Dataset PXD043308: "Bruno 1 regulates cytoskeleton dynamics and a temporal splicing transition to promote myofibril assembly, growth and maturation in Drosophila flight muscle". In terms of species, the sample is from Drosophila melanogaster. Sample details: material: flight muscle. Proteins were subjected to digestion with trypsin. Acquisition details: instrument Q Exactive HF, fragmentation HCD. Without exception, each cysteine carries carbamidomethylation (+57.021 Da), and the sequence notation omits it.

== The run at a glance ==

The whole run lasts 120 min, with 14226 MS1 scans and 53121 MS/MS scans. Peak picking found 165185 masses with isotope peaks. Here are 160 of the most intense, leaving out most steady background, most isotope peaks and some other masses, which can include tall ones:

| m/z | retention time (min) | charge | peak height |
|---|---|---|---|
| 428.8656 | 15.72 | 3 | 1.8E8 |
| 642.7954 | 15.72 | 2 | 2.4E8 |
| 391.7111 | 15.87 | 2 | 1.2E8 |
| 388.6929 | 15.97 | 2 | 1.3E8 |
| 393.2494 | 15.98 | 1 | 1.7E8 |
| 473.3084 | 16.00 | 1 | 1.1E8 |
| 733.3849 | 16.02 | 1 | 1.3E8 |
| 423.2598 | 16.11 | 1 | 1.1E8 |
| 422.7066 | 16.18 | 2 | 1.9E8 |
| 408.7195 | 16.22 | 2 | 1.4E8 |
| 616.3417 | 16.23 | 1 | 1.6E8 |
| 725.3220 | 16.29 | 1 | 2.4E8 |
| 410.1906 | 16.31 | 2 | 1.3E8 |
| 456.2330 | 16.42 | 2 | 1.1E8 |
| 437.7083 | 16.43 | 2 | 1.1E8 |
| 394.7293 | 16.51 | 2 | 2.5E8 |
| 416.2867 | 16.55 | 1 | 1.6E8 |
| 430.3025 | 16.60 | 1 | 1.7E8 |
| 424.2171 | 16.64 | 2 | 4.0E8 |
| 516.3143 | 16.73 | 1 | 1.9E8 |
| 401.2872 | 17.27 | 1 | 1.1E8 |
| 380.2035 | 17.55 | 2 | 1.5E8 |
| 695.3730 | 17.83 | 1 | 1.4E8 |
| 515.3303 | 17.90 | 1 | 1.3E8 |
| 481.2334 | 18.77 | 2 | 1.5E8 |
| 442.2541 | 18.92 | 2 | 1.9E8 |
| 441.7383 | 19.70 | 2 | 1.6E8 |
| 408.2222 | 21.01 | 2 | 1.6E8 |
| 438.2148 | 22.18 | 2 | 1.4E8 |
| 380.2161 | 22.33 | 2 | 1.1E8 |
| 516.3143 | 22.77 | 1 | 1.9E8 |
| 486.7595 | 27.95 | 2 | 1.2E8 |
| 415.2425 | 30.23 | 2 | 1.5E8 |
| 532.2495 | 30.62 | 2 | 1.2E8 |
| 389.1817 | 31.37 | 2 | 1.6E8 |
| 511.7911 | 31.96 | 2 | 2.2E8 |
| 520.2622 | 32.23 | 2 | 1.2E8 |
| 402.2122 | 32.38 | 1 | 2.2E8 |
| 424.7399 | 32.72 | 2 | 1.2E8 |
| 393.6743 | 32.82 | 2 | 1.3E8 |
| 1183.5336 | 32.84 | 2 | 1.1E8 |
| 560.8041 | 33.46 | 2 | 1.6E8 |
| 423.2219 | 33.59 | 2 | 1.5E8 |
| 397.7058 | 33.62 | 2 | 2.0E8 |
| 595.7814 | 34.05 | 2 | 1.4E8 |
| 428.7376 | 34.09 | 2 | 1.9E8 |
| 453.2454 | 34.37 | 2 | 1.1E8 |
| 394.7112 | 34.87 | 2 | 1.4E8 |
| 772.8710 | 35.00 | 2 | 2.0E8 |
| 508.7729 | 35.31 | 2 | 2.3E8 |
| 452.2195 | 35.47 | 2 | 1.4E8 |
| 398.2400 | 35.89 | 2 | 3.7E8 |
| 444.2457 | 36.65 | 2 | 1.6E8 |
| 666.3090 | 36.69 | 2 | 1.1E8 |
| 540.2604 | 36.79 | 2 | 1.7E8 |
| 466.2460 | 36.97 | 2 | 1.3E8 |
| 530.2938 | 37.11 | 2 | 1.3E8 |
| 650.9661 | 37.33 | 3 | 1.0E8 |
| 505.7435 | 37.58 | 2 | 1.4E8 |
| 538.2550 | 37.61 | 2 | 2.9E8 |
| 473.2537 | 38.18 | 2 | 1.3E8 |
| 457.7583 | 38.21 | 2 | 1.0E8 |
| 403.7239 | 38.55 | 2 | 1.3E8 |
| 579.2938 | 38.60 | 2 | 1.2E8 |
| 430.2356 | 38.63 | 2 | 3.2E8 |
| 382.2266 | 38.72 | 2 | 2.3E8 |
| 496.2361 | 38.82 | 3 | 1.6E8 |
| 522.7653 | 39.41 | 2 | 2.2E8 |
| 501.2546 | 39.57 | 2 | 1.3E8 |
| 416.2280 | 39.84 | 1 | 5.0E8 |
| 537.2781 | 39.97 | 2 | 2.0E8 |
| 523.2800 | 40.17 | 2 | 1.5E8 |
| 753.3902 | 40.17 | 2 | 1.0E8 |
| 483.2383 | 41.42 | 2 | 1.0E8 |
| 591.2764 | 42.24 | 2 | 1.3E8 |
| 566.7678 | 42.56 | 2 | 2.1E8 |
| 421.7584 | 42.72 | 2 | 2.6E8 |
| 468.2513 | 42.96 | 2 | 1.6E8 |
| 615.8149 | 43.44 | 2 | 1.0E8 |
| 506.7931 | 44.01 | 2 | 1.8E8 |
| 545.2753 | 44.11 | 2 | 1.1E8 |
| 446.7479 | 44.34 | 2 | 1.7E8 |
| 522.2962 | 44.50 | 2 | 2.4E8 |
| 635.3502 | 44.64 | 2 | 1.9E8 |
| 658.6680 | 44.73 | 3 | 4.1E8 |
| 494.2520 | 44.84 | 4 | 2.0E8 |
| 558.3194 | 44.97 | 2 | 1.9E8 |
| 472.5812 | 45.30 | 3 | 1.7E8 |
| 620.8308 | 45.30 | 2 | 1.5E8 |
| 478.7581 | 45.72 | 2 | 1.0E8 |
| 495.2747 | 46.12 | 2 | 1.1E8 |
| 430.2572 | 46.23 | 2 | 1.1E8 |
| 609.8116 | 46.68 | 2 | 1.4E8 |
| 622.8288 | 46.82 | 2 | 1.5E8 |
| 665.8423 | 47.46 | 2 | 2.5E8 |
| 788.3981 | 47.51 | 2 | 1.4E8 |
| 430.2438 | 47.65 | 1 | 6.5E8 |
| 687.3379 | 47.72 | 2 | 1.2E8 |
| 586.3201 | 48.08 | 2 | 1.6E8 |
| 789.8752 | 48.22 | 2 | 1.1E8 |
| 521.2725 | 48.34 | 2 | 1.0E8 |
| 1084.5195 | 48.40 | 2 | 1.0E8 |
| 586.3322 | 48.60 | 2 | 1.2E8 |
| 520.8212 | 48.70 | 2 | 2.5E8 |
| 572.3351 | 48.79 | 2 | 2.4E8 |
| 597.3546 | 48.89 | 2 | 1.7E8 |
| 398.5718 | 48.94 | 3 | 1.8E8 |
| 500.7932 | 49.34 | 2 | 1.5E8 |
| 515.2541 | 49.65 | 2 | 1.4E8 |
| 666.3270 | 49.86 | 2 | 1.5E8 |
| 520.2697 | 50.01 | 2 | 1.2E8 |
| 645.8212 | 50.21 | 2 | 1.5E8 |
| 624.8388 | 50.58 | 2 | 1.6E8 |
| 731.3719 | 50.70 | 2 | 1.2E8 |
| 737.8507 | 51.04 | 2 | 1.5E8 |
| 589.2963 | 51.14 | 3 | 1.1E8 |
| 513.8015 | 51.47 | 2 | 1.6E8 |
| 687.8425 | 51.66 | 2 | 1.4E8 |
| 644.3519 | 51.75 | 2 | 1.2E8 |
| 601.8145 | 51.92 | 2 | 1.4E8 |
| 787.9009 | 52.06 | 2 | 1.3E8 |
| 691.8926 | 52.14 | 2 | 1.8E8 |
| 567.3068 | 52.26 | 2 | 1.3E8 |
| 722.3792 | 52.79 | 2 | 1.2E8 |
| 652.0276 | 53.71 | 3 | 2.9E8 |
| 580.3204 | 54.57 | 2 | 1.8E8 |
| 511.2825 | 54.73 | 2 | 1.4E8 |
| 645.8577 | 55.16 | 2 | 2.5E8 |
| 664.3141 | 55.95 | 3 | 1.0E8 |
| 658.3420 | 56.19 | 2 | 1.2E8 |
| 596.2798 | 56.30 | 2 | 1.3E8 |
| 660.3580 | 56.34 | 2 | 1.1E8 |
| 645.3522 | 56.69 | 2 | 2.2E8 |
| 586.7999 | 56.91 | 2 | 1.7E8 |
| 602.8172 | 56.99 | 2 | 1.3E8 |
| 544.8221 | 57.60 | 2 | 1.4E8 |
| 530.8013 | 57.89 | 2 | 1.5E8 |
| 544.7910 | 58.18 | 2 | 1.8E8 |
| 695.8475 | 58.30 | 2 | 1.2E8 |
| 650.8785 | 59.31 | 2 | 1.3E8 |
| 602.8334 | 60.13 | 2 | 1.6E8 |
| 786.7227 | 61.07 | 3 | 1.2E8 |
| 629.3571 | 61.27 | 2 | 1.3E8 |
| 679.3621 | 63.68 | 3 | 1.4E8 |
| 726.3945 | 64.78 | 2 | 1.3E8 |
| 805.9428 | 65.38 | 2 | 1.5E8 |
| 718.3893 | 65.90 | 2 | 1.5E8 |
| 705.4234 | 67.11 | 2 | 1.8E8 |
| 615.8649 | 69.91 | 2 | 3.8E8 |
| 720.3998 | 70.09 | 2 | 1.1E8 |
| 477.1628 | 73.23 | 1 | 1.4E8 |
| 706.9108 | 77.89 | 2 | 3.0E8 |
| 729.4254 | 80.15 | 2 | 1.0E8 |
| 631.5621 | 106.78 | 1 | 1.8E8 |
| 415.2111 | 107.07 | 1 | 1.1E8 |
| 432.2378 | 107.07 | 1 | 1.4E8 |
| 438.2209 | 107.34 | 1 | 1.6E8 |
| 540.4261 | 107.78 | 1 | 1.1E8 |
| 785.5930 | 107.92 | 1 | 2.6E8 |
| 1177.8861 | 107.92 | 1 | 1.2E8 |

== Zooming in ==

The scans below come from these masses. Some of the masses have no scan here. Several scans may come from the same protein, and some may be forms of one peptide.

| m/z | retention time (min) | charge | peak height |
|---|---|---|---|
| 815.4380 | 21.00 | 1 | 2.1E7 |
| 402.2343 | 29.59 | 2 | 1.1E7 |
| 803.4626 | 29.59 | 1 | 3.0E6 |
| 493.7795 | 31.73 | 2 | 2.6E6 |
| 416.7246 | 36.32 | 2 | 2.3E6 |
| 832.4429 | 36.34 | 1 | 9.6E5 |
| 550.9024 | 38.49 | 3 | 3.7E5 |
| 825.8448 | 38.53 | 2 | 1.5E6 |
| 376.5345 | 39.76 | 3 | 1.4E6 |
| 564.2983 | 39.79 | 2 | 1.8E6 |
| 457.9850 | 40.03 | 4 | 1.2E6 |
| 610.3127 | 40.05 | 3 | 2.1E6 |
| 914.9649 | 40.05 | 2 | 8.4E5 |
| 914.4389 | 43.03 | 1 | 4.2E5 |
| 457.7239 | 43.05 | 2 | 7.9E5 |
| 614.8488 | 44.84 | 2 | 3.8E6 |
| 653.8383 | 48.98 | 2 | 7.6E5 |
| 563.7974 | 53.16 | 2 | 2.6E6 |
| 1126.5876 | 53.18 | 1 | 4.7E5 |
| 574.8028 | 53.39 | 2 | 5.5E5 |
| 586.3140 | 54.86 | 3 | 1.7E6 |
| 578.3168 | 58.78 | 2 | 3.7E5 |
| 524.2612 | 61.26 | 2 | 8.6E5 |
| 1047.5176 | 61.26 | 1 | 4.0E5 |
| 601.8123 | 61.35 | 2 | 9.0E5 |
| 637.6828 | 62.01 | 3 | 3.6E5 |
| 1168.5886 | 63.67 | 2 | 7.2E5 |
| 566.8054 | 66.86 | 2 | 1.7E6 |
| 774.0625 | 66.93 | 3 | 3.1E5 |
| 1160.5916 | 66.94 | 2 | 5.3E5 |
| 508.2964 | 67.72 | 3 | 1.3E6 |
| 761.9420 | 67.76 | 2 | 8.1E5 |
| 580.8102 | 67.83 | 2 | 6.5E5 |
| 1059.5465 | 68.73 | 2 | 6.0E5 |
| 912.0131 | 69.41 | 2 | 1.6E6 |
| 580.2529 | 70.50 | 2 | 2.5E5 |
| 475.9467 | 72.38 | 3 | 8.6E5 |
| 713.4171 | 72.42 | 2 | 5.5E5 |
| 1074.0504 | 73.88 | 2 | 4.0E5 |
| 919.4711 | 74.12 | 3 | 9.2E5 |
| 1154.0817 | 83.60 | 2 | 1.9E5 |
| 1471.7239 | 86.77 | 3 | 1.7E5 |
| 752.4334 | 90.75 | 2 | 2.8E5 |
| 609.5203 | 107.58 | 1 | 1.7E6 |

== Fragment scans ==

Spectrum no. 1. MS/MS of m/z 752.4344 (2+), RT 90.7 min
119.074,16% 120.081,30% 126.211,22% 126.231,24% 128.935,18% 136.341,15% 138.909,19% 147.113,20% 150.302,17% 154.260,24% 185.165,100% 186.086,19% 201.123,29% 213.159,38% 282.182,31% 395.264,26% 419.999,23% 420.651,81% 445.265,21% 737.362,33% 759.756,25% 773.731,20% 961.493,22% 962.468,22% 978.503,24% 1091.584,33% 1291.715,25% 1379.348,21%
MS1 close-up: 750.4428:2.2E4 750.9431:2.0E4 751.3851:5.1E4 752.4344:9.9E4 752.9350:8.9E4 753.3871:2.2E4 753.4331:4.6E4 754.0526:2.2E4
Proposed peptides:
1. VLSLIQIWADAFK (strong)
Interpreted peaks: 147.11 = y1 | 737.36 = y6 | 978.50 = y8 | 1091.58 = y9 | 1291.72 = y11 | 213.16 = b2 | 961.49 = y8-NH3 | 282.18 = b3-H2O | 395.26 = b4-H2O | 185.17 = a2 | 201.12 = internal-LS | 120.08 = Imm-F

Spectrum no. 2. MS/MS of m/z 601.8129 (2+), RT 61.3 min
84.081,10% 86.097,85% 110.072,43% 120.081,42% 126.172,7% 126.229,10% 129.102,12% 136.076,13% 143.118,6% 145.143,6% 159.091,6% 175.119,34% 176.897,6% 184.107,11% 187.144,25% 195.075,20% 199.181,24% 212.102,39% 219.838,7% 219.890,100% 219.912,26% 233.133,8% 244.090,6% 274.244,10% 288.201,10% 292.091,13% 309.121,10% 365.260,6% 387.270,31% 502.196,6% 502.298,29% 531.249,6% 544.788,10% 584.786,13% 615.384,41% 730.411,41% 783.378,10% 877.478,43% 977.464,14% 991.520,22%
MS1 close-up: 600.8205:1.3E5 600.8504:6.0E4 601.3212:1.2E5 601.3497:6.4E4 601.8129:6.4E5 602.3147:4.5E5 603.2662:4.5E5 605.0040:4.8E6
Proposed peptides:
1. NPNFDLDVLR (very strong)
Interpreted peaks: 175.12 = y1 | 288.20 = y2 | 387.27 = y3 | 502.30 = y4 | 615.38 = y5 | 730.41 = y6 | 877.48 = y7 | 991.52 = y8 | 544.79 = y9++ | 212.10 = b2 | 195.08 = b2-NH3 | 309.12 = b3-NH3 | 184.11 = a2 | 86.10 = Imm-L/I | 120.08 = Imm-F

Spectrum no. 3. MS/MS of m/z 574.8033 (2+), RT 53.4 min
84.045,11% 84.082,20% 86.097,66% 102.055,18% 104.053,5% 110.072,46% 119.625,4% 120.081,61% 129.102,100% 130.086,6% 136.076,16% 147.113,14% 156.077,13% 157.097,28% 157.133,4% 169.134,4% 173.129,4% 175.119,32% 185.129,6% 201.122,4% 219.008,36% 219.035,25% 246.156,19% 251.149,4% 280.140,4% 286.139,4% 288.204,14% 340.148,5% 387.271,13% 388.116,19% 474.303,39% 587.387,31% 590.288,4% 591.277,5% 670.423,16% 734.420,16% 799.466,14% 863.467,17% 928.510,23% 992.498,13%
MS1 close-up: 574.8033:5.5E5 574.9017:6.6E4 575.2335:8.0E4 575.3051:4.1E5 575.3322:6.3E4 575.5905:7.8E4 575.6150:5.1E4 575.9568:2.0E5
Proposed peptides:
1. GVEEM[Oxidation]LSVLR (very strong)
Interpreted peaks: 175.12 = y1 | 288.20 = y2 | 387.27 = y3 | 474.30 = y4 | 587.39 = y5 | 734.42 = y6 | 863.47 = y7 | 992.50 = y8 | 157.10 = b2 | 286.14 = b3 | 670.42 = y6-CH4SO | 799.47 = y7-CH4SO | 928.51 = y8-CH4SO | 129.10 = a2 | 173.13 = internal-LS-CO | 201.12 = internal-LS | 84.05 = Imm-E-H2O | 86.10 = Imm-L/I | 102.06 = Imm-E | 104.05 = Imm-M

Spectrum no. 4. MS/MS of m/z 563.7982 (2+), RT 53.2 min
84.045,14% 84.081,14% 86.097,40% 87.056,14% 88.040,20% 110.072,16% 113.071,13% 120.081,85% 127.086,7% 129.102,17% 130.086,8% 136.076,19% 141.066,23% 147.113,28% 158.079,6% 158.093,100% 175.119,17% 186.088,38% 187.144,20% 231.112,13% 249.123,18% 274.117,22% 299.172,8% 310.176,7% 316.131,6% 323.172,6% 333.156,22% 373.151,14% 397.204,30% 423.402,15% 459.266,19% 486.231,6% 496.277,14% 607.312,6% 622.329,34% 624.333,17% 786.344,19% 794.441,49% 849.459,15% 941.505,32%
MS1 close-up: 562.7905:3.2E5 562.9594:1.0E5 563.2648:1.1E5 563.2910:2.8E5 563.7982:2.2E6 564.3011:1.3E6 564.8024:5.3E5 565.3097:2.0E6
Proposed peptides:
1. NAFGLQVSYK (very strong)
Interpreted peaks: 147.11 = y1 | 310.18 = y2 | 397.20 = y3 | 496.28 = y4 | 624.33 = y5 | 794.44 = y7 | 941.51 = y8 | 186.09 = b2 | 333.16 = b3 | 129.10 = y1-H2O | 130.09 = y1-NH3 | 607.31 = y5-NH3 | 316.13 = b3-NH3 | 373.15 = b4-NH3 | 486.23 = b5-NH3 | 87.06 = a1 | 158.09 = a2 | 299.17 = internal-GLQ | 84.05 = Imm-Q-NH3 | 84.08 = Imm-K-NH3 | 86.10 = Imm-L/I | 120.08 = Imm-F | 136.08 = Imm-Y

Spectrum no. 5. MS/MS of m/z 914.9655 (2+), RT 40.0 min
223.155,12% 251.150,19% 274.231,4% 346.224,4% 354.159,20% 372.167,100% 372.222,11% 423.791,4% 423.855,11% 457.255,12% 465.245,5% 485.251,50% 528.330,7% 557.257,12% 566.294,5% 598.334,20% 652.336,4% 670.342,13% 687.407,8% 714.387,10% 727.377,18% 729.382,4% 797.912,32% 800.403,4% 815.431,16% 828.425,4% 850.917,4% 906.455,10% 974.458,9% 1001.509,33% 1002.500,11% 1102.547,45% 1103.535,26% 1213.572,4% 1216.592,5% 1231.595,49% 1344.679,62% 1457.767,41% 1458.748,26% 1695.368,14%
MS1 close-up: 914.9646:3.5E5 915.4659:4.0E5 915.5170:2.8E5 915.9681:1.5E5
Proposed peptides:
1. AYHLLETGETGERPQK (very strong)
Interpreted peaks: 372.22 = y3 | 528.33 = y4 | 714.39 = y6 | 815.43 = y7 | 1001.51 = y9 | 1102.55 = y10 | 1231.60 = y11 | 1344.68 = y12 | 1457.77 = y13 | 729.38 = y13++ | 797.91 = y14++ | 372.17 = b3 | 485.25 = b4 | 598.33 = b5 | 727.38 = b6 | 828.43 = b7 | 1213.57 = y11-H2O | 354.16 = b3-H2O | 457.26 = a4 | 906.46 = parent-NH3++ | 223.16 = internal-HL-CO | 251.15 = internal-HL

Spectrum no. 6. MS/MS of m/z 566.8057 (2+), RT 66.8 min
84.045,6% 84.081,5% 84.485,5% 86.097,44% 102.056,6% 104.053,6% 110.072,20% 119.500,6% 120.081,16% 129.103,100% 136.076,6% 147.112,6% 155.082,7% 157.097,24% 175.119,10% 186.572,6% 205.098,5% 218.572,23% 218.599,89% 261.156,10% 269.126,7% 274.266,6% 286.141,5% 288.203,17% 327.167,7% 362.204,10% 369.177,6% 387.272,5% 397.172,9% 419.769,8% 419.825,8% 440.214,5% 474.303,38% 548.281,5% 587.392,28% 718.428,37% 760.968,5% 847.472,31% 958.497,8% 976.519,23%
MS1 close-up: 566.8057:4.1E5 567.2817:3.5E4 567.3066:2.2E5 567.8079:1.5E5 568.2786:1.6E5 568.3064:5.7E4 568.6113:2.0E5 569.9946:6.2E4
Against scan 3, the neutral mass is about 16.00 Da lighter. The peaks in common include scan 3's b2, b3, y1, y2, y3, y4 and y5. Moved by the same mass: that scan's y6 to 718.43, y7 to 847.47, y8 to 976.52.
Proposed peptides:
1. GVEEMLSVLR (very strong)
Interpreted peaks: 175.12 = y1 | 288.20 = y2 | 387.27 = y3 | 474.30 = y4 | 587.39 = y5 | 718.43 = y6 | 847.47 = y7 | 976.52 = y8 | 157.10 = b2 | 286.14 = b3 | 958.50 = b9 | 397.17 = b4-H2O | 129.10 = a2 | 84.05 = Imm-E-H2O | 86.10 = Imm-L/I | 102.06 = Imm-E | 104.05 = Imm-M

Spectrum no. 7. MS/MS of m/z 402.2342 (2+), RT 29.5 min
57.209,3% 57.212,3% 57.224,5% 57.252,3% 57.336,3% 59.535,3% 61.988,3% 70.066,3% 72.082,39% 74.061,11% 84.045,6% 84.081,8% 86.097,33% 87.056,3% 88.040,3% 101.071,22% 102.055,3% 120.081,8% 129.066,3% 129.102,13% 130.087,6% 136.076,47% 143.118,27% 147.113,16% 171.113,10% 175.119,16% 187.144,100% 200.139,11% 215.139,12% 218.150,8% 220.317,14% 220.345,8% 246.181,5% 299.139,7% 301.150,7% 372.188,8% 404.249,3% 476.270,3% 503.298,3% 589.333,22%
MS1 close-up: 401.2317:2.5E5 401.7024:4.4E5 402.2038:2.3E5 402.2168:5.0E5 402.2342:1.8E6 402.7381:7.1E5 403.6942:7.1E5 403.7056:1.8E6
Proposed peptides:
1. TLSVNAAK (strong)
Interpreted peaks: 147.11 = y1 | 218.15 = y2 | 589.33 = y6 | 215.14 = b2 | 129.10 = y1-H2O | 130.09 = y1-NH3 | 200.14 = y2-H2O | 74.06 = a1 | 187.14 = a2 | 301.15 = internal-SVN | 372.19 = internal-SVNA | 72.08 = Imm-V | 84.08 = Imm-K-NH3 | 86.10 = Imm-L/I | 87.06 = Imm-N

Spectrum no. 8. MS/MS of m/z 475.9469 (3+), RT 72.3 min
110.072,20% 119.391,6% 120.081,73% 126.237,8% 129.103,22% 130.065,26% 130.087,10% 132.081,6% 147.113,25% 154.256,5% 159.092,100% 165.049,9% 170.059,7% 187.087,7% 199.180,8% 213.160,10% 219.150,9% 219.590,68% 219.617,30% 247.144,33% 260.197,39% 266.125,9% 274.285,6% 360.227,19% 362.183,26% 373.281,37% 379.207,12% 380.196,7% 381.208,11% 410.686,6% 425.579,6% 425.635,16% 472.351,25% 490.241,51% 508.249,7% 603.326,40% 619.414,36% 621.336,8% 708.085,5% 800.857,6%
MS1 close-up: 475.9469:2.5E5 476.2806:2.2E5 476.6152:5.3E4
Proposed peptides:
1. ELHQLWFVLLK (very strong)
Interpreted peaks: 147.11 = y1 | 260.20 = y2 | 373.28 = y3 | 472.35 = y4 | 619.41 = y5 | 380.20 = b3 | 508.25 = b4 | 621.34 = b5 | 129.10 = y1-H2O | 130.09 = y1-NH3 | 362.18 = b3-H2O | 490.24 = b4-H2O | 603.33 = b5-H2O | 213.16 = internal-VL | 219.15 = internal-FV-CO | 247.14 = internal-FV | 266.13 = internal-HQ | 360.23 = internal-FVL | 379.21 = internal-LHQ | 110.07 = Imm-H | 120.08 = Imm-F | 159.09 = Imm-W

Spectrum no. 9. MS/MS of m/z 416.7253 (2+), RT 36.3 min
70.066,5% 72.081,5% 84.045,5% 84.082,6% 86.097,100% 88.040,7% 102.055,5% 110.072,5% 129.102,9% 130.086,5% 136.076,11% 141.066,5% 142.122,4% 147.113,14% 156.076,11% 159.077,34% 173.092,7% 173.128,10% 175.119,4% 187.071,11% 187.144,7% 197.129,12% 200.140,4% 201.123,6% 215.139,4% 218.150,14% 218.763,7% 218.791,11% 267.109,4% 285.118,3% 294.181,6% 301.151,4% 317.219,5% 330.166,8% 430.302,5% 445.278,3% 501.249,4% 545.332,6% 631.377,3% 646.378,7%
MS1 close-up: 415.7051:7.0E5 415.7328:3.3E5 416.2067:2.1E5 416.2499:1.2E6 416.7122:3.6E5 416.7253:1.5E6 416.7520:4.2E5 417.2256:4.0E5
Proposed peptides:
1. DATDLVAK (very strong)
Interpreted peaks: 147.11 = y1 | 218.15 = y2 | 317.22 = y3 | 430.30 = y4 | 545.33 = y5 | 646.38 = y6 | 187.07 = b2 | 129.10 = y1-H2O | 130.09 = y1-NH3 | 200.14 = y2-H2O | 201.12 = y2-NH3 | 88.04 = a1 | 159.08 = a2 | 173.09 = internal-AT | 330.17 = internal-TDL | 72.08 = Imm-V | 84.08 = Imm-K-NH3 | 86.10 = Imm-L/I

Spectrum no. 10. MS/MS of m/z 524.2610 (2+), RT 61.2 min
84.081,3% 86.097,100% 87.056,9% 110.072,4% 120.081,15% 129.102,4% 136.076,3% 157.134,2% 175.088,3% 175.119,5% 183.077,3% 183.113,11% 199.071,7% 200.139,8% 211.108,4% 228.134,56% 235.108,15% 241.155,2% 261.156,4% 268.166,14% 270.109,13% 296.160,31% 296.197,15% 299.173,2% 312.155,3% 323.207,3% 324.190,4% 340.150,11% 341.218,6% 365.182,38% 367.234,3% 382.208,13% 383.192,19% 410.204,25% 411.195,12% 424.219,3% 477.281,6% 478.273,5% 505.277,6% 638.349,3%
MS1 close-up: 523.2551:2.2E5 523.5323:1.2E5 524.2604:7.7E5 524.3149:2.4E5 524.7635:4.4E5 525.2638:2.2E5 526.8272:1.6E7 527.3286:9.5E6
Proposed peptides:
1. DFFTLYNK (strong)
Interpreted peaks: 261.16 = y2 | 424.22 = y3 | 638.35 = y5 | 129.10 = y1-H2O | 235.11 = a2 | 84.08 = Imm-K-NH3 | 86.10 = Imm-L/I | 87.06 = Imm-N | 120.08 = Imm-F | 136.08 = Imm-Y

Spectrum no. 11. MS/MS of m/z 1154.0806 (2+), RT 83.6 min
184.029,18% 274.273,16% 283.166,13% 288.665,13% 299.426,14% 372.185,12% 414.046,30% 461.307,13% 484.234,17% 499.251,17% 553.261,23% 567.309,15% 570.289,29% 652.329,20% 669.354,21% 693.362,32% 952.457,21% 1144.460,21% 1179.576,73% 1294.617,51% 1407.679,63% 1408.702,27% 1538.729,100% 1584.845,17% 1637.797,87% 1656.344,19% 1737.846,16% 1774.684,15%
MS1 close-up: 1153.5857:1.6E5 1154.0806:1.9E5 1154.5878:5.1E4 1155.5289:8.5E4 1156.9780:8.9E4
Proposed peptides:
1. AVGDNLVVMLDGGIMQGNDIFK via the M+1 peak (strong)
Interpreted peaks: 693.36 = y6 | 952.46 = y8 | 1179.58 = y11 | 1294.62 = y12 | 1407.68 = y13 | 1538.73 = y14 | 1637.80 = y15 | 570.29 = b6 | 669.35 = b7 | 553.26 = b6-NH3 | 652.33 = b7-NH3

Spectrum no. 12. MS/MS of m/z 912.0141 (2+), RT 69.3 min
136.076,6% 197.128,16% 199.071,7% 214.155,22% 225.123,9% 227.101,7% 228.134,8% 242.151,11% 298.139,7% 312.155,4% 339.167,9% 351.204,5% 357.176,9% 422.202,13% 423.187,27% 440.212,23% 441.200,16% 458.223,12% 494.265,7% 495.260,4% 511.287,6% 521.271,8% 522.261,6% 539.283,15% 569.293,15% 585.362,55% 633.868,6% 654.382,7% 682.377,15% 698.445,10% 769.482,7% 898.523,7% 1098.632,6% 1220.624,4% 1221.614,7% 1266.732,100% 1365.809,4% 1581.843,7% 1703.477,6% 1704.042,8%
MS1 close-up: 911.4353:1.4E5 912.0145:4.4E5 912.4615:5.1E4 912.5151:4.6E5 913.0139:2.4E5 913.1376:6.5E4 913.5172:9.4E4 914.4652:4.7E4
Proposed peptides:
1. QIDTVPASIEALPEIVK (very strong)
Interpreted peaks: 585.36 = y5 | 698.45 = y6 | 769.48 = y7 | 898.52 = y8 | 1098.63 = y10 | 1266.73 = y12 | 633.87 = y12++ | 1365.81 = y13 | 242.15 = b2 | 357.18 = b3 | 458.22 = b4 | 225.12 = b2-NH3 | 339.17 = b3-H2O | 440.21 = b4-H2O | 441.20 = b4-NH3 | 539.28 = b5-H2O | 214.16 = a2 | 197.13 = internal-VP | 227.10 = internal-PE | 569.29 = internal-PASIEA

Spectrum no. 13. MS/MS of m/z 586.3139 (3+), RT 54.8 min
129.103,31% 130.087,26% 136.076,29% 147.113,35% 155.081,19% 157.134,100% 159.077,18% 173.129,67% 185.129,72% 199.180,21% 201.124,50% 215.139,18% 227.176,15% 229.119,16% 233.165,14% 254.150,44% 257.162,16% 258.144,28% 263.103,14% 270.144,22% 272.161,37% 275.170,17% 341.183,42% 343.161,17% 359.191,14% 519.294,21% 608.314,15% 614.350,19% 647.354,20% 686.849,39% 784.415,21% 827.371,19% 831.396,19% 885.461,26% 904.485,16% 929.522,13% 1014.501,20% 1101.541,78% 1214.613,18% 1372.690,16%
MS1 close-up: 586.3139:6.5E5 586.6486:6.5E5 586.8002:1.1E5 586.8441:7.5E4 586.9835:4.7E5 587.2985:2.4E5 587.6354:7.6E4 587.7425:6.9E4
Proposed peptides:
1. IADMVERAKEEAGIPK (weak)
Interpreted peaks: 147.11 = y1 | 614.35 = y6 | 185.13 = b2 | 129.10 = y1-H2O | 130.09 = y1-NH3 | 157.13 = a2 | 272.16 = a3

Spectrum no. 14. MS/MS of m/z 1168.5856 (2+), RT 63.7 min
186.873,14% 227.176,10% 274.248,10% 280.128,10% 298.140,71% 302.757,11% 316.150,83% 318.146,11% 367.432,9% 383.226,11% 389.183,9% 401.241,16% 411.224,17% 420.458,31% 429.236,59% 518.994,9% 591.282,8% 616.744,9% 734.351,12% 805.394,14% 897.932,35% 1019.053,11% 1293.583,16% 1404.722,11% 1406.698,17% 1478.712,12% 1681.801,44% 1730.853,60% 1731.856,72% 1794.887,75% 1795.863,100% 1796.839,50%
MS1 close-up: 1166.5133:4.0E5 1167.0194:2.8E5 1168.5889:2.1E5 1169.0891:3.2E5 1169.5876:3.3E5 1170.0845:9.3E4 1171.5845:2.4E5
Proposed peptides:
1. ESVLIPGYALNCTIASQQM[Oxidation]PK (strong)
Interpreted peaks: 734.35 = y6 | 805.39 = y7 | 1293.58 = y11 | 1406.70 = y12 | 1794.89 = y16 | 897.93 = y16++ | 316.15 = b3 | 429.24 = b4 | 1730.85 = y16-CH4SO | 298.14 = b3-H2O | 411.22 = b4-H2O | 401.24 = a4 | 227.18 = internal-LI | 318.15 = internal-PGY | 389.18 = internal-PGYA | 1731.86 = y16-CH4SO 13C

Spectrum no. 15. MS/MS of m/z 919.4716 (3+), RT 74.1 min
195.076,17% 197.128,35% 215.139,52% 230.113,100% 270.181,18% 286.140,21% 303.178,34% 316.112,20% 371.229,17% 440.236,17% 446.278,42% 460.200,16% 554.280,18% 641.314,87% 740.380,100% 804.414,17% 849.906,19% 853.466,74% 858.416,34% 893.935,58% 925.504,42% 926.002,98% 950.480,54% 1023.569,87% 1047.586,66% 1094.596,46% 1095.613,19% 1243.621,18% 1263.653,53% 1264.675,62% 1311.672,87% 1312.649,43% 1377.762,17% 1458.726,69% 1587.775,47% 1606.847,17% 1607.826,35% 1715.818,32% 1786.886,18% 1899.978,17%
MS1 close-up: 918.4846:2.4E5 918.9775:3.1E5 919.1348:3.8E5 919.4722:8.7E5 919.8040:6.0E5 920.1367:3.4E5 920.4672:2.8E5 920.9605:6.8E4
Proposed peptides:
1. GVLTAEDAVLAQEFGCAGLIVSNHGAR via the M+1 peak (very strong)
Interpreted peaks: 303.18 = y3 | 440.24 = y4 | 554.28 = y5 | 641.31 = y6 | 740.38 = y7 | 853.47 = y8 | 1023.57 = y10 | 1094.60 = y11 | 1311.67 = y13 | 1458.73 = y14 | 1587.78 = y15 | 1715.82 = y16 | 858.42 = y16++ | 1786.89 = y17 | 893.94 = y17++ | 950.48 = y18++ | 1243.62 = y24++ | 270.18 = b3 | 371.23 = b4 | 849.91 = y16-NH3++ | 197.13 = internal-LT-H2O | 215.14 = internal-LT | 286.14 = internal-DAV | 316.11 = internal-AED

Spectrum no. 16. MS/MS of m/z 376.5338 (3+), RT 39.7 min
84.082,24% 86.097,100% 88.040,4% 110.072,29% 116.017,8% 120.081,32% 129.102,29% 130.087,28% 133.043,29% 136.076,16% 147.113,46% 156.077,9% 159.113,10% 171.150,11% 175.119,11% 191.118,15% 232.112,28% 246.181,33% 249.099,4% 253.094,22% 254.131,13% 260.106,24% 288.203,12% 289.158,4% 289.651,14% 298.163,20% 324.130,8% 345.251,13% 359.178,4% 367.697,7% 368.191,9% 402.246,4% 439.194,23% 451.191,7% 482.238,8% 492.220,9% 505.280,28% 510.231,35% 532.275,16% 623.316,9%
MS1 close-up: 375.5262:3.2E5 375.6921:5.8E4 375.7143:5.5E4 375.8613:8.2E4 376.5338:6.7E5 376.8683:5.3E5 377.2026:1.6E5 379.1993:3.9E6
Proposed peptides:
1. SVHDALCVVK (very strong)
Interpreted peaks: 147.11 = y1 | 246.18 = y2 | 345.25 = y3 | 505.28 = y4 | 439.19 = b4 | 510.23 = b5 | 623.32 = b6 | 129.10 = y1-H2O | 130.09 = y1-NH3 | 492.22 = b5-H2O | 482.24 = b9-H2O++ | 159.11 = a2 | 232.11 = internal-CV-CO | 253.09 = internal-HD | 260.11 = internal-CV | 324.13 = internal-HDA | 84.08 = Imm-K-NH3 | 86.10 = Imm-L/I | 88.04 = Imm-D | 110.07 = Imm-H | 133.04 = Imm-C(cam)

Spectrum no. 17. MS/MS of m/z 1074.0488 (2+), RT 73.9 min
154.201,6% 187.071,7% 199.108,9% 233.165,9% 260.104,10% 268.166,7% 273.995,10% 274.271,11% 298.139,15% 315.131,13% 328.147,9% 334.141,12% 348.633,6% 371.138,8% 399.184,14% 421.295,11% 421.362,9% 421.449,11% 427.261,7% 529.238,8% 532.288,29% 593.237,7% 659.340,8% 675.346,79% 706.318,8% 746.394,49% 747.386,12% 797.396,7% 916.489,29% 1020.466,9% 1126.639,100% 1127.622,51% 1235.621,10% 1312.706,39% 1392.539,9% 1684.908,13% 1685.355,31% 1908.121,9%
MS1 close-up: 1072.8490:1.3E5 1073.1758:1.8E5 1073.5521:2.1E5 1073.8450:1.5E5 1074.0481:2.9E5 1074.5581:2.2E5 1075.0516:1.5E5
Proposed peptides:
1. IFGEQMQWPLGIAPTAMQK via the M+1 peak (strong)
Interpreted peaks: 675.35 = y6 | 746.39 = y7 | 916.49 = y9 | 1126.64 = y11 | 1312.71 = y12 | 706.32 = b6 | 1020.47 = b8 | 233.17 = a2 | 187.07 = internal-GE | 199.11 = internal-PT | 260.10 = internal-QM | 268.17 = internal-PLG | 315.13 = internal-GEQ | 334.14 = internal-FGE

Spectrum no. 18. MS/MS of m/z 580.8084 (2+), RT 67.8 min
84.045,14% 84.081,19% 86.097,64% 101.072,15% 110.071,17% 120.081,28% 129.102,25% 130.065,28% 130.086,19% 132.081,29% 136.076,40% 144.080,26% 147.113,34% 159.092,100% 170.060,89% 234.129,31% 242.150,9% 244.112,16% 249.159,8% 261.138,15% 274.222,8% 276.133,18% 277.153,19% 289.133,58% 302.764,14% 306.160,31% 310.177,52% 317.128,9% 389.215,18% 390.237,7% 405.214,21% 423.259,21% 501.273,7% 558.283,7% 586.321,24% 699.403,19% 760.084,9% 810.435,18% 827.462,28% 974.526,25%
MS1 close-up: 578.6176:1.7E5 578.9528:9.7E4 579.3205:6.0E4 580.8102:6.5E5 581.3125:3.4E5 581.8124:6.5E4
Proposed peptides:
1. WFQLYIYK (very strong)
Interpreted peaks: 147.11 = y1 | 310.18 = y2 | 423.26 = y3 | 586.32 = y4 | 699.40 = y5 | 827.46 = y6 | 974.53 = y7 | 129.10 = y1-H2O | 130.09 = y1-NH3 | 810.44 = y6-NH3 | 306.16 = a2 | 242.15 = internal-QL | 249.16 = internal-LY-CO | 276.13 = internal-FQ | 277.15 = internal-LY | 389.22 = internal-FQL | 390.24 = internal-LYI | 405.21 = internal-QLY | 84.05 = Imm-Q-NH3 | 84.08 = Imm-K-NH3 | 86.10 = Imm-L/I | 101.07 = Imm-Q | 120.08 = Imm-F | 136.08 = Imm-Y | 159.09 = Imm-W

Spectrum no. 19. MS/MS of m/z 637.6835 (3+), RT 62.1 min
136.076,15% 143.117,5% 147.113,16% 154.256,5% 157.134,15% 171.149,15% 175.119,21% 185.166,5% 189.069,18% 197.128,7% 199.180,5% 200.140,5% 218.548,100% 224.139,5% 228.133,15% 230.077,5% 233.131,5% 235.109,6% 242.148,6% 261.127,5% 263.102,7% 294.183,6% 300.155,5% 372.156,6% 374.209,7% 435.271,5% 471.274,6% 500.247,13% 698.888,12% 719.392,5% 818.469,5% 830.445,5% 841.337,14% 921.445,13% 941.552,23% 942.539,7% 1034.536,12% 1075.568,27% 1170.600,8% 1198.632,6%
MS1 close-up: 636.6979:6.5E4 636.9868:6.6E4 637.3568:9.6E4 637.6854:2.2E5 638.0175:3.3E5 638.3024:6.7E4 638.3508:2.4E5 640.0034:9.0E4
Proposed peptides:
1. MGVQVLINDPDKLEAIR (strong)
Interpreted peaks: 175.12 = y1 | 941.55 = y8 | 471.27 = y8++ | 1170.60 = y10 | 698.89 = y12++ | 189.07 = b2

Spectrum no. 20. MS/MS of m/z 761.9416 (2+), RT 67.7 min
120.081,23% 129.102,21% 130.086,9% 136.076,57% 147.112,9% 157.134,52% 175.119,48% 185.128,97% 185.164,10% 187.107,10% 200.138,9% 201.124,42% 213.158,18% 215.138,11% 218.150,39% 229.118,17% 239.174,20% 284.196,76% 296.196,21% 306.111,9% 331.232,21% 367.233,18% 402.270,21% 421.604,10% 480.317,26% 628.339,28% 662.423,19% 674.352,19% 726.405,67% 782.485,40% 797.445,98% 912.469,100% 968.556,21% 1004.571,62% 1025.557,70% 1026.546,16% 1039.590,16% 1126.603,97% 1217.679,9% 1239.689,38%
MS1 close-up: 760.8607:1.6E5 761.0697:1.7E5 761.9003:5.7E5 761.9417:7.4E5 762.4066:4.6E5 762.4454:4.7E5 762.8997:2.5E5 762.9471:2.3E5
Proposed peptides:
1. ALVLTIDAPIFGHR (very strong)
Interpreted peaks: 175.12 = y1 | 726.41 = y6 | 797.45 = y7 | 912.47 = y8 | 1025.56 = y9 | 1126.60 = y10 | 1239.69 = y11 | 185.13 = b2 | 284.20 = b3 | 480.32 = b5-H2O | 157.13 = a2 | 185.16 = internal-LV-CO | 201.12 = internal-ID-CO | 213.16 = internal-LV | 215.14 = internal-LT | 229.12 = internal-ID | 120.08 = Imm-F

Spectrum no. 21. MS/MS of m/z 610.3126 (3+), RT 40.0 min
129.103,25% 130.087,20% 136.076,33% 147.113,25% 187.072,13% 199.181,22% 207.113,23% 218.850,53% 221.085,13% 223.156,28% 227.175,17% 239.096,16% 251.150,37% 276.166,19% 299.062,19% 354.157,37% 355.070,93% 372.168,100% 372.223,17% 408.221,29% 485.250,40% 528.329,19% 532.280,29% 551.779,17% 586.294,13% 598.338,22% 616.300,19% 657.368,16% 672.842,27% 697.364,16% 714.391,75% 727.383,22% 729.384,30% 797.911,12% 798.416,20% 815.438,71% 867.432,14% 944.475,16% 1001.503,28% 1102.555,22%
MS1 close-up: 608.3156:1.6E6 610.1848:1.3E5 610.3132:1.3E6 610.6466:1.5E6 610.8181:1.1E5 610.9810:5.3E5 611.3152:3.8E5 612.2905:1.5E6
Same neutral mass as scan 5, at another charge and at about the same time. Recurring here: scan 5's y3, y4, y6, y7, y9, y10, y13++ and y14++.
Proposed peptides:
1. AYHLLETGETGERPQK (very strong)
Interpreted peaks: 147.11 = y1 | 372.22 = y3 | 528.33 = y4 | 657.37 = y5 | 714.39 = y6 | 815.44 = y7 | 408.22 = y7++ | 944.48 = y8 | 1001.50 = y9 | 1102.56 = y10 | 551.78 = y10++ | 616.30 = y11++ | 672.84 = y12++ | 729.38 = y13++ | 797.91 = y14++ | 532.28 = y14+++ | 372.17 = b3 | 485.25 = b4 | 598.34 = b5 | 727.38 = b6 | 129.10 = y1-H2O | 130.09 = y1-NH3 | 697.36 = y6-NH3 | 798.42 = y7-NH3 | 354.16 = b3-H2O | 867.43 = b8-H2O | 207.11 = a2 | 187.07 = internal-GE | 199.18 = internal-LL-CO | 223.16 = internal-HL-CO | 227.18 = internal-LL | 251.15 = internal-HL | 136.08 = Imm-Y

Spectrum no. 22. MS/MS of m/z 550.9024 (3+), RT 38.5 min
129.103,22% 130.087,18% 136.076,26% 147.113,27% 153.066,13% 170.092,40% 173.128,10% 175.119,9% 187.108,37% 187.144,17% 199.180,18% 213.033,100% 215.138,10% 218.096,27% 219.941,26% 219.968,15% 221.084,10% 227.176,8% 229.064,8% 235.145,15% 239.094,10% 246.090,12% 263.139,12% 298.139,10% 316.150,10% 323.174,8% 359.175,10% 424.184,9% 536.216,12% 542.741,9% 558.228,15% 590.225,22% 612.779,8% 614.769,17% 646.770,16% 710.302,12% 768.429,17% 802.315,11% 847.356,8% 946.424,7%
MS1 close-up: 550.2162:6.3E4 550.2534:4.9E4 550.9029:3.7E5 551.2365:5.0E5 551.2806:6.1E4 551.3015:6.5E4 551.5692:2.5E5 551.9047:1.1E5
Proposed peptides:
1. NMLLTM[Oxidation]EHECNDK (very strong)
Interpreted peaks: 147.11 = y1 | 536.22 = y4 | 802.32 = y6 | 590.23 = y9++ | 646.77 = y10++ | 246.09 = b2 | 359.18 = b3 | 129.10 = y1-H2O | 130.09 = y1-NH3 | 558.23 = y9-CH4SO++ | 614.77 = y10-CH4SO++ | 229.06 = b2-NH3 | 218.10 = a2

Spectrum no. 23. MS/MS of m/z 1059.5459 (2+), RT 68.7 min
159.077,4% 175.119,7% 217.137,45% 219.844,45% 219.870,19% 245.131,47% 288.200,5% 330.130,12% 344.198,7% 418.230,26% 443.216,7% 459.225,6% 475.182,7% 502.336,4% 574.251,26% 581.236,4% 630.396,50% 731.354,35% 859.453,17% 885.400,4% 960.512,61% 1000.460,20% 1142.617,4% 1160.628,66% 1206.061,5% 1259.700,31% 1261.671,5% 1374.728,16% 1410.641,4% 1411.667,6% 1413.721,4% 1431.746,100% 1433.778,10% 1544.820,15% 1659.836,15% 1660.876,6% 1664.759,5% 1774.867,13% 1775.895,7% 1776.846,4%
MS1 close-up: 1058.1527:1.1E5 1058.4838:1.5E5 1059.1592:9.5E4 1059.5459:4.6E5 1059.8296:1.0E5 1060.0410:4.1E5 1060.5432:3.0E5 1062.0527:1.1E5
Proposed peptides:
1. MLVDDIGDVTVTNDGATILR (very strong)
Interpreted peaks: 175.12 = y1 | 288.20 = y2 | 502.34 = y4 | 630.40 = y6 | 859.45 = y8 | 960.51 = y9 | 1160.63 = y11 | 1259.70 = y12 | 1374.73 = y13 | 1431.75 = y14 | 1544.82 = y15 | 1659.84 = y16 | 1774.87 = y17 | 245.13 = b2 | 344.20 = b3 | 459.23 = b4 | 574.25 = b5 | 1142.62 = y11-H2O | 1413.72 = y14-H2O | 217.14 = a2 | 330.13 = internal-VDD | 443.22 = internal-LVDD

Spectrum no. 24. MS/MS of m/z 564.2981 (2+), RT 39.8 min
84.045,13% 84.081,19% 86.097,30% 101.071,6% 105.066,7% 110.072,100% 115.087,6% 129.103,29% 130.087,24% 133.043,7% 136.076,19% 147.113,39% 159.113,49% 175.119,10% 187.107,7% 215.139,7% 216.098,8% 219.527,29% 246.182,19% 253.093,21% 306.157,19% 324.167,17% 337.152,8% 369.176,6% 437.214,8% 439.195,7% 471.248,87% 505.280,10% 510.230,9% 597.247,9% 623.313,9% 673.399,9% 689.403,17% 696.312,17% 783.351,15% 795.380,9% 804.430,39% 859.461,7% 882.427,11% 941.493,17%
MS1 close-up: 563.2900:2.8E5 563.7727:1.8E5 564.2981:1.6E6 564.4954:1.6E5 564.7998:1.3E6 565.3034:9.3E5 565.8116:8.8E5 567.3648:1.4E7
Same neutral mass as scan 16, in a different charge state and at about the same time. The peaks in common include that scan's b4, b5, b6, y1, y2 and y4.
Proposed peptides:
1. SVHDALCVVK (very strong)
Interpreted peaks: 147.11 = y1 | 246.18 = y2 | 505.28 = y4 | 689.40 = y6 | 804.43 = y7 | 941.49 = y8 | 471.25 = y8++ | 187.11 = b2 | 324.17 = b3 | 439.20 = b4 | 510.23 = b5 | 623.31 = b6 | 783.35 = b7 | 882.43 = b8 | 129.10 = y1-H2O | 130.09 = y1-NH3 | 306.16 = b3-H2O | 159.11 = a2 | 253.09 = internal-HD | 437.21 = internal-HDAL | 84.08 = Imm-K-NH3 | 86.10 = Imm-L/I | 110.07 = Imm-H | 133.04 = Imm-C(cam)

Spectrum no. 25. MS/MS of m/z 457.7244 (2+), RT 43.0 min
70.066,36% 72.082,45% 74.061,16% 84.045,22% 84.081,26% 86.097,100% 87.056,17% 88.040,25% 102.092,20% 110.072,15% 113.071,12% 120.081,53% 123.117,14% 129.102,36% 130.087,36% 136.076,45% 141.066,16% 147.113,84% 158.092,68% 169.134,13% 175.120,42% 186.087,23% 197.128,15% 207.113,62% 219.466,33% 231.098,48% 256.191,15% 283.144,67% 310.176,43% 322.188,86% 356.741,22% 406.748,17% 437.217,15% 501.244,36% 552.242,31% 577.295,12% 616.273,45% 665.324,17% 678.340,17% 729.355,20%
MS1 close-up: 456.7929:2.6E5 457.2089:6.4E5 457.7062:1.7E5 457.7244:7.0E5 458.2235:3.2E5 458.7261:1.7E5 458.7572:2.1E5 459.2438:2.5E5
Proposed peptides:
1. NALDYYR (very strong)
Interpreted peaks: 175.12 = y1 | 501.24 = y3 | 616.27 = y4 | 729.36 = y5 | 186.09 = b2 | 87.06 = a1 | 158.09 = a2 | 86.10 = Imm-L/I | 88.04 = Imm-D | 136.08 = Imm-Y

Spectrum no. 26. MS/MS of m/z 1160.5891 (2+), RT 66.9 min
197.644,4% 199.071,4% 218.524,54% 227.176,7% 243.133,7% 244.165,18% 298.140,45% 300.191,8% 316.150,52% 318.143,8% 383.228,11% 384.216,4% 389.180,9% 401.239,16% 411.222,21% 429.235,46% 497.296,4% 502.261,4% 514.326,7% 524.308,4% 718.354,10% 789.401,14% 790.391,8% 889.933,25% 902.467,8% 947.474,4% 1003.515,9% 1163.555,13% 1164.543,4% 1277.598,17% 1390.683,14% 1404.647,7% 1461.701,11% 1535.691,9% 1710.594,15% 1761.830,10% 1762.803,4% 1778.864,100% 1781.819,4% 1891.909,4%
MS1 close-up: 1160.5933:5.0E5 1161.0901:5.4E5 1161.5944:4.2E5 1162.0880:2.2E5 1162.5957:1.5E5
Relative to scan 14, this peptide measures about 15.99 Da lighter. The peaks in common include that scan's b3 and b4. Shifted by that mass: that scan's y6 to 718.35, y7 to 789.40, y11 to 1277.60, y12 to 1390.68, y16 to 1778.86.
Proposed peptides:
1. ESVLIPGYALNCTIASQQMPK (very strong)
Interpreted peaks: 244.17 = y2 | 718.35 = y6 | 789.40 = y7 | 902.47 = y8 | 1003.52 = y9 | 1163.56 = y10 | 1277.60 = y11 | 1390.68 = y12 | 1461.70 = y13 | 1778.86 = y16 | 889.93 = y16++ | 316.15 = b3 | 429.24 = b4 | 1761.83 = y16-NH3 | 199.07 = b2-H2O | 298.14 = b3-H2O | 411.22 = b4-H2O | 524.31 = b5-H2O | 401.24 = a4 | 227.18 = internal-LI | 300.19 = internal-SVL | 318.14 = internal-PGY | 389.18 = internal-PGYA

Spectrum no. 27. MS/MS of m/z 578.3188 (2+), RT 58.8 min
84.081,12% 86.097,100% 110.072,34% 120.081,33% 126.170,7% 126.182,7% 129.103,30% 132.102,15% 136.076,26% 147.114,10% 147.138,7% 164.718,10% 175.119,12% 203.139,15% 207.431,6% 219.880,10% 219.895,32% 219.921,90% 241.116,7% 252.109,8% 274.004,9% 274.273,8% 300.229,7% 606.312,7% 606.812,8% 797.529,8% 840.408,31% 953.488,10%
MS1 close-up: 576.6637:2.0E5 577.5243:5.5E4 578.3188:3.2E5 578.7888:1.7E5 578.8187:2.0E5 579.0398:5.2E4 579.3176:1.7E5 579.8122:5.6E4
Proposed peptides:
1. KPGAEEDLLAL (moderate)
Interpreted peaks: 132.10 = y1 | 203.14 = y2 | 840.41 = b8 | 953.49 = b9 | 84.08 = Imm-K-NH3 | 86.10 = Imm-L/I

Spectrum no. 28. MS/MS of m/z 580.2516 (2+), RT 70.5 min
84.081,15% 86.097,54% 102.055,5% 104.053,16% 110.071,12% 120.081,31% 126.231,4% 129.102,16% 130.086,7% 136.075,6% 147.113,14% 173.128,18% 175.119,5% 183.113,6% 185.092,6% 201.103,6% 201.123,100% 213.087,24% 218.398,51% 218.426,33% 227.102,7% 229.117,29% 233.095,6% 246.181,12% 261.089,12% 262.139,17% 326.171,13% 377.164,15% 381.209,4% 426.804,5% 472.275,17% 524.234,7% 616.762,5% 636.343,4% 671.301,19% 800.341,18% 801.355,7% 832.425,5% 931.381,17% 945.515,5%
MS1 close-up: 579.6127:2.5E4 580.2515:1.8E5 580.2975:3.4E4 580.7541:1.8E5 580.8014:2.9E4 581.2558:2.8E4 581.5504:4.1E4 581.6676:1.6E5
Proposed peptides:
1. DLMEFFDDK (very strong)
Interpreted peaks: 147.11 = y1 | 262.14 = y2 | 377.16 = y3 | 524.23 = y4 | 671.30 = y5 | 800.34 = y6 | 931.38 = y7 | 229.12 = b2 | 129.10 = y1-H2O | 130.09 = y1-NH3 | 201.12 = a2 | 233.10 = internal-ME-CO | 261.09 = internal-ME | 84.08 = Imm-K-NH3 | 86.10 = Imm-L/I | 102.06 = Imm-E | 104.05 = Imm-M | 120.08 = Imm-F

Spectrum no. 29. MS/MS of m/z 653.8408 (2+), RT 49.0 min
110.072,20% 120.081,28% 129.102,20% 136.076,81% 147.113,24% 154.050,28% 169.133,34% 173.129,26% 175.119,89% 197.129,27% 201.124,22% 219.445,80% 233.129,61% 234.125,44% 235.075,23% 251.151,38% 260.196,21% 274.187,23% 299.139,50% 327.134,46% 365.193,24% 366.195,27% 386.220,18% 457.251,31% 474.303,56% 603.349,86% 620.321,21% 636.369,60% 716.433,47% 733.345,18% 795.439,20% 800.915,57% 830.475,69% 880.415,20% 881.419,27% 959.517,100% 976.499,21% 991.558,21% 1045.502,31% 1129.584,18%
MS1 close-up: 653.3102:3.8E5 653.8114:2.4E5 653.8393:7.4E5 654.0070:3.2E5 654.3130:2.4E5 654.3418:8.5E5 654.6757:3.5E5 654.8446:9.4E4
Proposed peptides:
1. ISM[Oxidation]ENLETVVR (very strong)
Interpreted peaks: 175.12 = y1 | 274.19 = y2 | 474.30 = y4 | 603.35 = y5 | 716.43 = y6 | 830.48 = y7 | 959.52 = y8 | 201.12 = b2 | 1129.58 = y10-CH4SO | 173.13 = a2

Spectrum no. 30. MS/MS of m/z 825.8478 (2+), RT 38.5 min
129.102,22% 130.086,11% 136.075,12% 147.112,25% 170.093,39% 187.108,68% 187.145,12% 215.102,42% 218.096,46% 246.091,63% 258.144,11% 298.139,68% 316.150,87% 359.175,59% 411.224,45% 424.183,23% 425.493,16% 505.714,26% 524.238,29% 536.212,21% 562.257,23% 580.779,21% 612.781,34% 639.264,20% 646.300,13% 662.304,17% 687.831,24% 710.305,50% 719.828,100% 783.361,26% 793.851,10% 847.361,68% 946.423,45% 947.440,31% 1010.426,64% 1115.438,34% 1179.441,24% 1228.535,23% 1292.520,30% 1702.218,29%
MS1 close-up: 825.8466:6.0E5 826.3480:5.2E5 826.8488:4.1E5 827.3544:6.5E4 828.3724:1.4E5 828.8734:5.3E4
Same neutral mass as scan 22, at another charge and at about the same time. Recurring here: scan 22's b2, b3, y1 and y4.
Proposed peptides:
1. NMLLTM[Oxidation]EHECNDK (strong)
Interpreted peaks: 147.11 = y1 | 536.21 = y4 | 1179.44 = y9 | 1292.52 = y10 | 246.09 = b2 | 359.18 = b3 | 129.10 = y1-H2O | 130.09 = y1-NH3 | 1115.44 = y9-CH4SO | 218.10 = a2 | 793.85 = parent-CH4SO++

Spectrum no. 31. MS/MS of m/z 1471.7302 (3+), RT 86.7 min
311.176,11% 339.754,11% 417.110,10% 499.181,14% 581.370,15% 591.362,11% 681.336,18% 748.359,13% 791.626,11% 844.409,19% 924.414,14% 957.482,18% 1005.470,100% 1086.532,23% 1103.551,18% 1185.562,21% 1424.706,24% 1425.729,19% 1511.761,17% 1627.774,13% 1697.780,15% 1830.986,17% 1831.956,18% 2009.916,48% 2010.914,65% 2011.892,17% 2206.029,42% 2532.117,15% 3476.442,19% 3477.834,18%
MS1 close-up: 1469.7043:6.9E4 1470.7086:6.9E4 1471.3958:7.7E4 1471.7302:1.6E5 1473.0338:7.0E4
Proposed peptides: not identified

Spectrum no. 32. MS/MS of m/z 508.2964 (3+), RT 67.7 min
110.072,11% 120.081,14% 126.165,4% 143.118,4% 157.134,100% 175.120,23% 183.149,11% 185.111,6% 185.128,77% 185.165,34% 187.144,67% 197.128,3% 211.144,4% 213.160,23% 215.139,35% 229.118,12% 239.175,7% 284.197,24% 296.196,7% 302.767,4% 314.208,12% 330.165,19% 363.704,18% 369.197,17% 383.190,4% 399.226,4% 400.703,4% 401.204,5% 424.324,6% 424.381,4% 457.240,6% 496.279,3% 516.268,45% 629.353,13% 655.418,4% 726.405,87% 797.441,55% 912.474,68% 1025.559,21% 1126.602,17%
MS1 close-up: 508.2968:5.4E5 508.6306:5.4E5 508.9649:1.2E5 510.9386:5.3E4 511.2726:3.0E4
The same neutral mass as scan 20, at another charge and at about the same time. Recurring here: scan 20's b2, b3, y1, y6, y7, y8, y9 and y10.
Proposed peptides:
1. ALVLTIDAPIFGHR (very strong)
Interpreted peaks: 175.12 = y1 | 369.20 = y3 | 516.27 = y4 | 629.35 = y5 | 726.41 = y6 | 363.70 = y6++ | 797.44 = y7 | 399.23 = y7++ | 912.47 = y8 | 1025.56 = y9 | 1126.60 = y10 | 185.13 = b2 | 284.20 = b3 | 157.13 = a2 | 183.15 = internal-PI-CO | 185.17 = internal-LV-CO | 187.14 = internal-LT-CO | 197.13 = internal-LT-H2O | 211.14 = internal-PI | 213.16 = internal-LV | 215.14 = internal-LT | 229.12 = internal-ID | 296.20 = internal-VLT-H2O | 314.21 = internal-VLT | 330.17 = internal-TID | 401.20 = internal-TIDA | 110.07 = Imm-H | 120.08 = Imm-F

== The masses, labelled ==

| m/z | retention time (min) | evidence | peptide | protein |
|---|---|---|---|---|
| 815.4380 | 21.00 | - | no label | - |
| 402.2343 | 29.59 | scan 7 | TLSVNAAK | CCT1 |
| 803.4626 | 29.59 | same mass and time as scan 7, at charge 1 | TLSVNAAK | CCT1 |
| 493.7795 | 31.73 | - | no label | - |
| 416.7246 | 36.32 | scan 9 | DATDLVAK | CCT1 |
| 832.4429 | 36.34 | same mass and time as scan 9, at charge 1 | DATDLVAK | CCT1 |
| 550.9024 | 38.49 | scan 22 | NMLLTM[Oxidation]EHECNDK | mRpL47 |
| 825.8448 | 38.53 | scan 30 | NMLLTM[Oxidation]EHECNDK | mRpL47 |
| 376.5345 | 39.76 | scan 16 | SVHDALCVVK | CCT1 |
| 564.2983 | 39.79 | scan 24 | SVHDALCVVK | CCT1 |
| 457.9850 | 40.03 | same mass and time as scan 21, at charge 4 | AYHLLETGETGERPQK | mRpL47 |
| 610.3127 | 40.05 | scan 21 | AYHLLETGETGERPQK | mRpL47 |
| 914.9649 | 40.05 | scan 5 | AYHLLETGETGERPQK | mRpL47 |
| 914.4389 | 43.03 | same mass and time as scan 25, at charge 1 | NALDYYR | (S)-2-hydroxy-acid oxidase (A1Z8D2) |
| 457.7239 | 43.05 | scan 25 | NALDYYR | (S)-2-hydroxy-acid oxidase (A1Z8D2) |
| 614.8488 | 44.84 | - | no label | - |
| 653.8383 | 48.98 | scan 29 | ISM[Oxidation]ENLETVVR | mRpL47 |
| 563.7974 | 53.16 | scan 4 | NAFGLQVSYK | mRpL47 |
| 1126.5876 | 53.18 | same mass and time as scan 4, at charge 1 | NAFGLQVSYK | mRpL47 |
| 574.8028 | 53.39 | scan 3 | GVEEM[Oxidation]LSVLR | (S)-2-hydroxy-acid oxidase (A1Z8D2) |
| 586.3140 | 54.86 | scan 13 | IADMVERAKEEAGIPK (uncertain) | Nagk, if the peptide is right |
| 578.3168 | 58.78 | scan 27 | KPGAEEDLLAL (uncertain) | DmTOM1, if the peptide is right |
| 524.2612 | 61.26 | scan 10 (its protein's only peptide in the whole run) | DFFTLYNK | Tim9b (rests on one peptide) |
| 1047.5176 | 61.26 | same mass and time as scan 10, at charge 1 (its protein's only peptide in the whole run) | DFFTLYNK | Tim9b (rests on one peptide) |
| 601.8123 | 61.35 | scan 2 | NPNFDLDVLR | mRpL47 |
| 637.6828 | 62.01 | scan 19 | MGVQVLINDPDKLEAIR | CCT1 |
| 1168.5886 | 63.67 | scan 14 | ESVLIPGYALNCTIASQQM[Oxidation]PK | CCT1 |
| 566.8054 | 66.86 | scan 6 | GVEEMLSVLR | (S)-2-hydroxy-acid oxidase (A1Z8D2) |
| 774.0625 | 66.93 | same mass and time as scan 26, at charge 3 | ESVLIPGYALNCTIASQQMPK | CCT1 |
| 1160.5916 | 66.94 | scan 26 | ESVLIPGYALNCTIASQQMPK | CCT1 |
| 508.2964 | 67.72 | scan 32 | ALVLTIDAPIFGHR | (S)-2-hydroxy-acid oxidase (A1Z8D2) |
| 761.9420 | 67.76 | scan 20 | ALVLTIDAPIFGHR | (S)-2-hydroxy-acid oxidase (A1Z8D2) |
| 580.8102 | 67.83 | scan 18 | WFQLYIYK | (S)-2-hydroxy-acid oxidase (A1Z8D2) |
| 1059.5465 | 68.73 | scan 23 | MLVDDIGDVTVTNDGATILR | CCT1 |
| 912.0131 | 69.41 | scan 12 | QIDTVPASIEALPEIVK | (S)-2-hydroxy-acid oxidase (A1Z8D2) |
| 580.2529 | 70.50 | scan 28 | DLMEFFDDK | mRpL47 |
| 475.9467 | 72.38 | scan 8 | ELHQLWFVLLK | mRpL47 |
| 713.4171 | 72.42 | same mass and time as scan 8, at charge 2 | ELHQLWFVLLK | mRpL47 |
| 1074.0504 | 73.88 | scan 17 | IFGEQMQWPLGIAPTAMQK via the M+1 peak | (S)-2-hydroxy-acid oxidase (A1Z8D2) |
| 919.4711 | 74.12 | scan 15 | GVLTAEDAVLAQEFGCAGLIVSNHGAR via the M+1 peak | (S)-2-hydroxy-acid oxidase (A1Z8D2) |
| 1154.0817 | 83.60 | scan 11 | AVGDNLVVMLDGGIMQGNDIFK via the M+1 peak | (S)-2-hydroxy-acid oxidase (A1Z8D2) |
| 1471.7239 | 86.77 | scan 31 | no label | - |
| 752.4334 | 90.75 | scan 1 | VLSLIQIWADAFK | DmTOM1 |
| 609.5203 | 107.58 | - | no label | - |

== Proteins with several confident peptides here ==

- Scans 2, 4, 5, 8, 21, 22, 28, 29 and 30: 7 peptides of Large ribosomal subunit protein uL29m (mRpL47, Q8T3V6). These scans cover residues 58-66, 92-102, 105-117, 132-142, 147-162, 166-175 and 235-244 of its 271 residues.
- Scans 3, 6, 11, 12, 15, 17, 18, 20, 25 and 32: 8 peptides of (S)-2-hydroxy-acid oxidase (CG18003-RC, A1Z8D2). These scans cover residues 54-60, 98-116, 160-167, 186-199, 268-333 and 359-368 of its 400 residues.
- Scans 7, 9, 14, 16, 19, 23, 24 and 26: 6 peptides of T-complex protein 1 subunit alpha (CCT1, P12613). These scans cover residues 47-66, 210-230, 251-267, 394-403 and 454-469 of its 557 residues.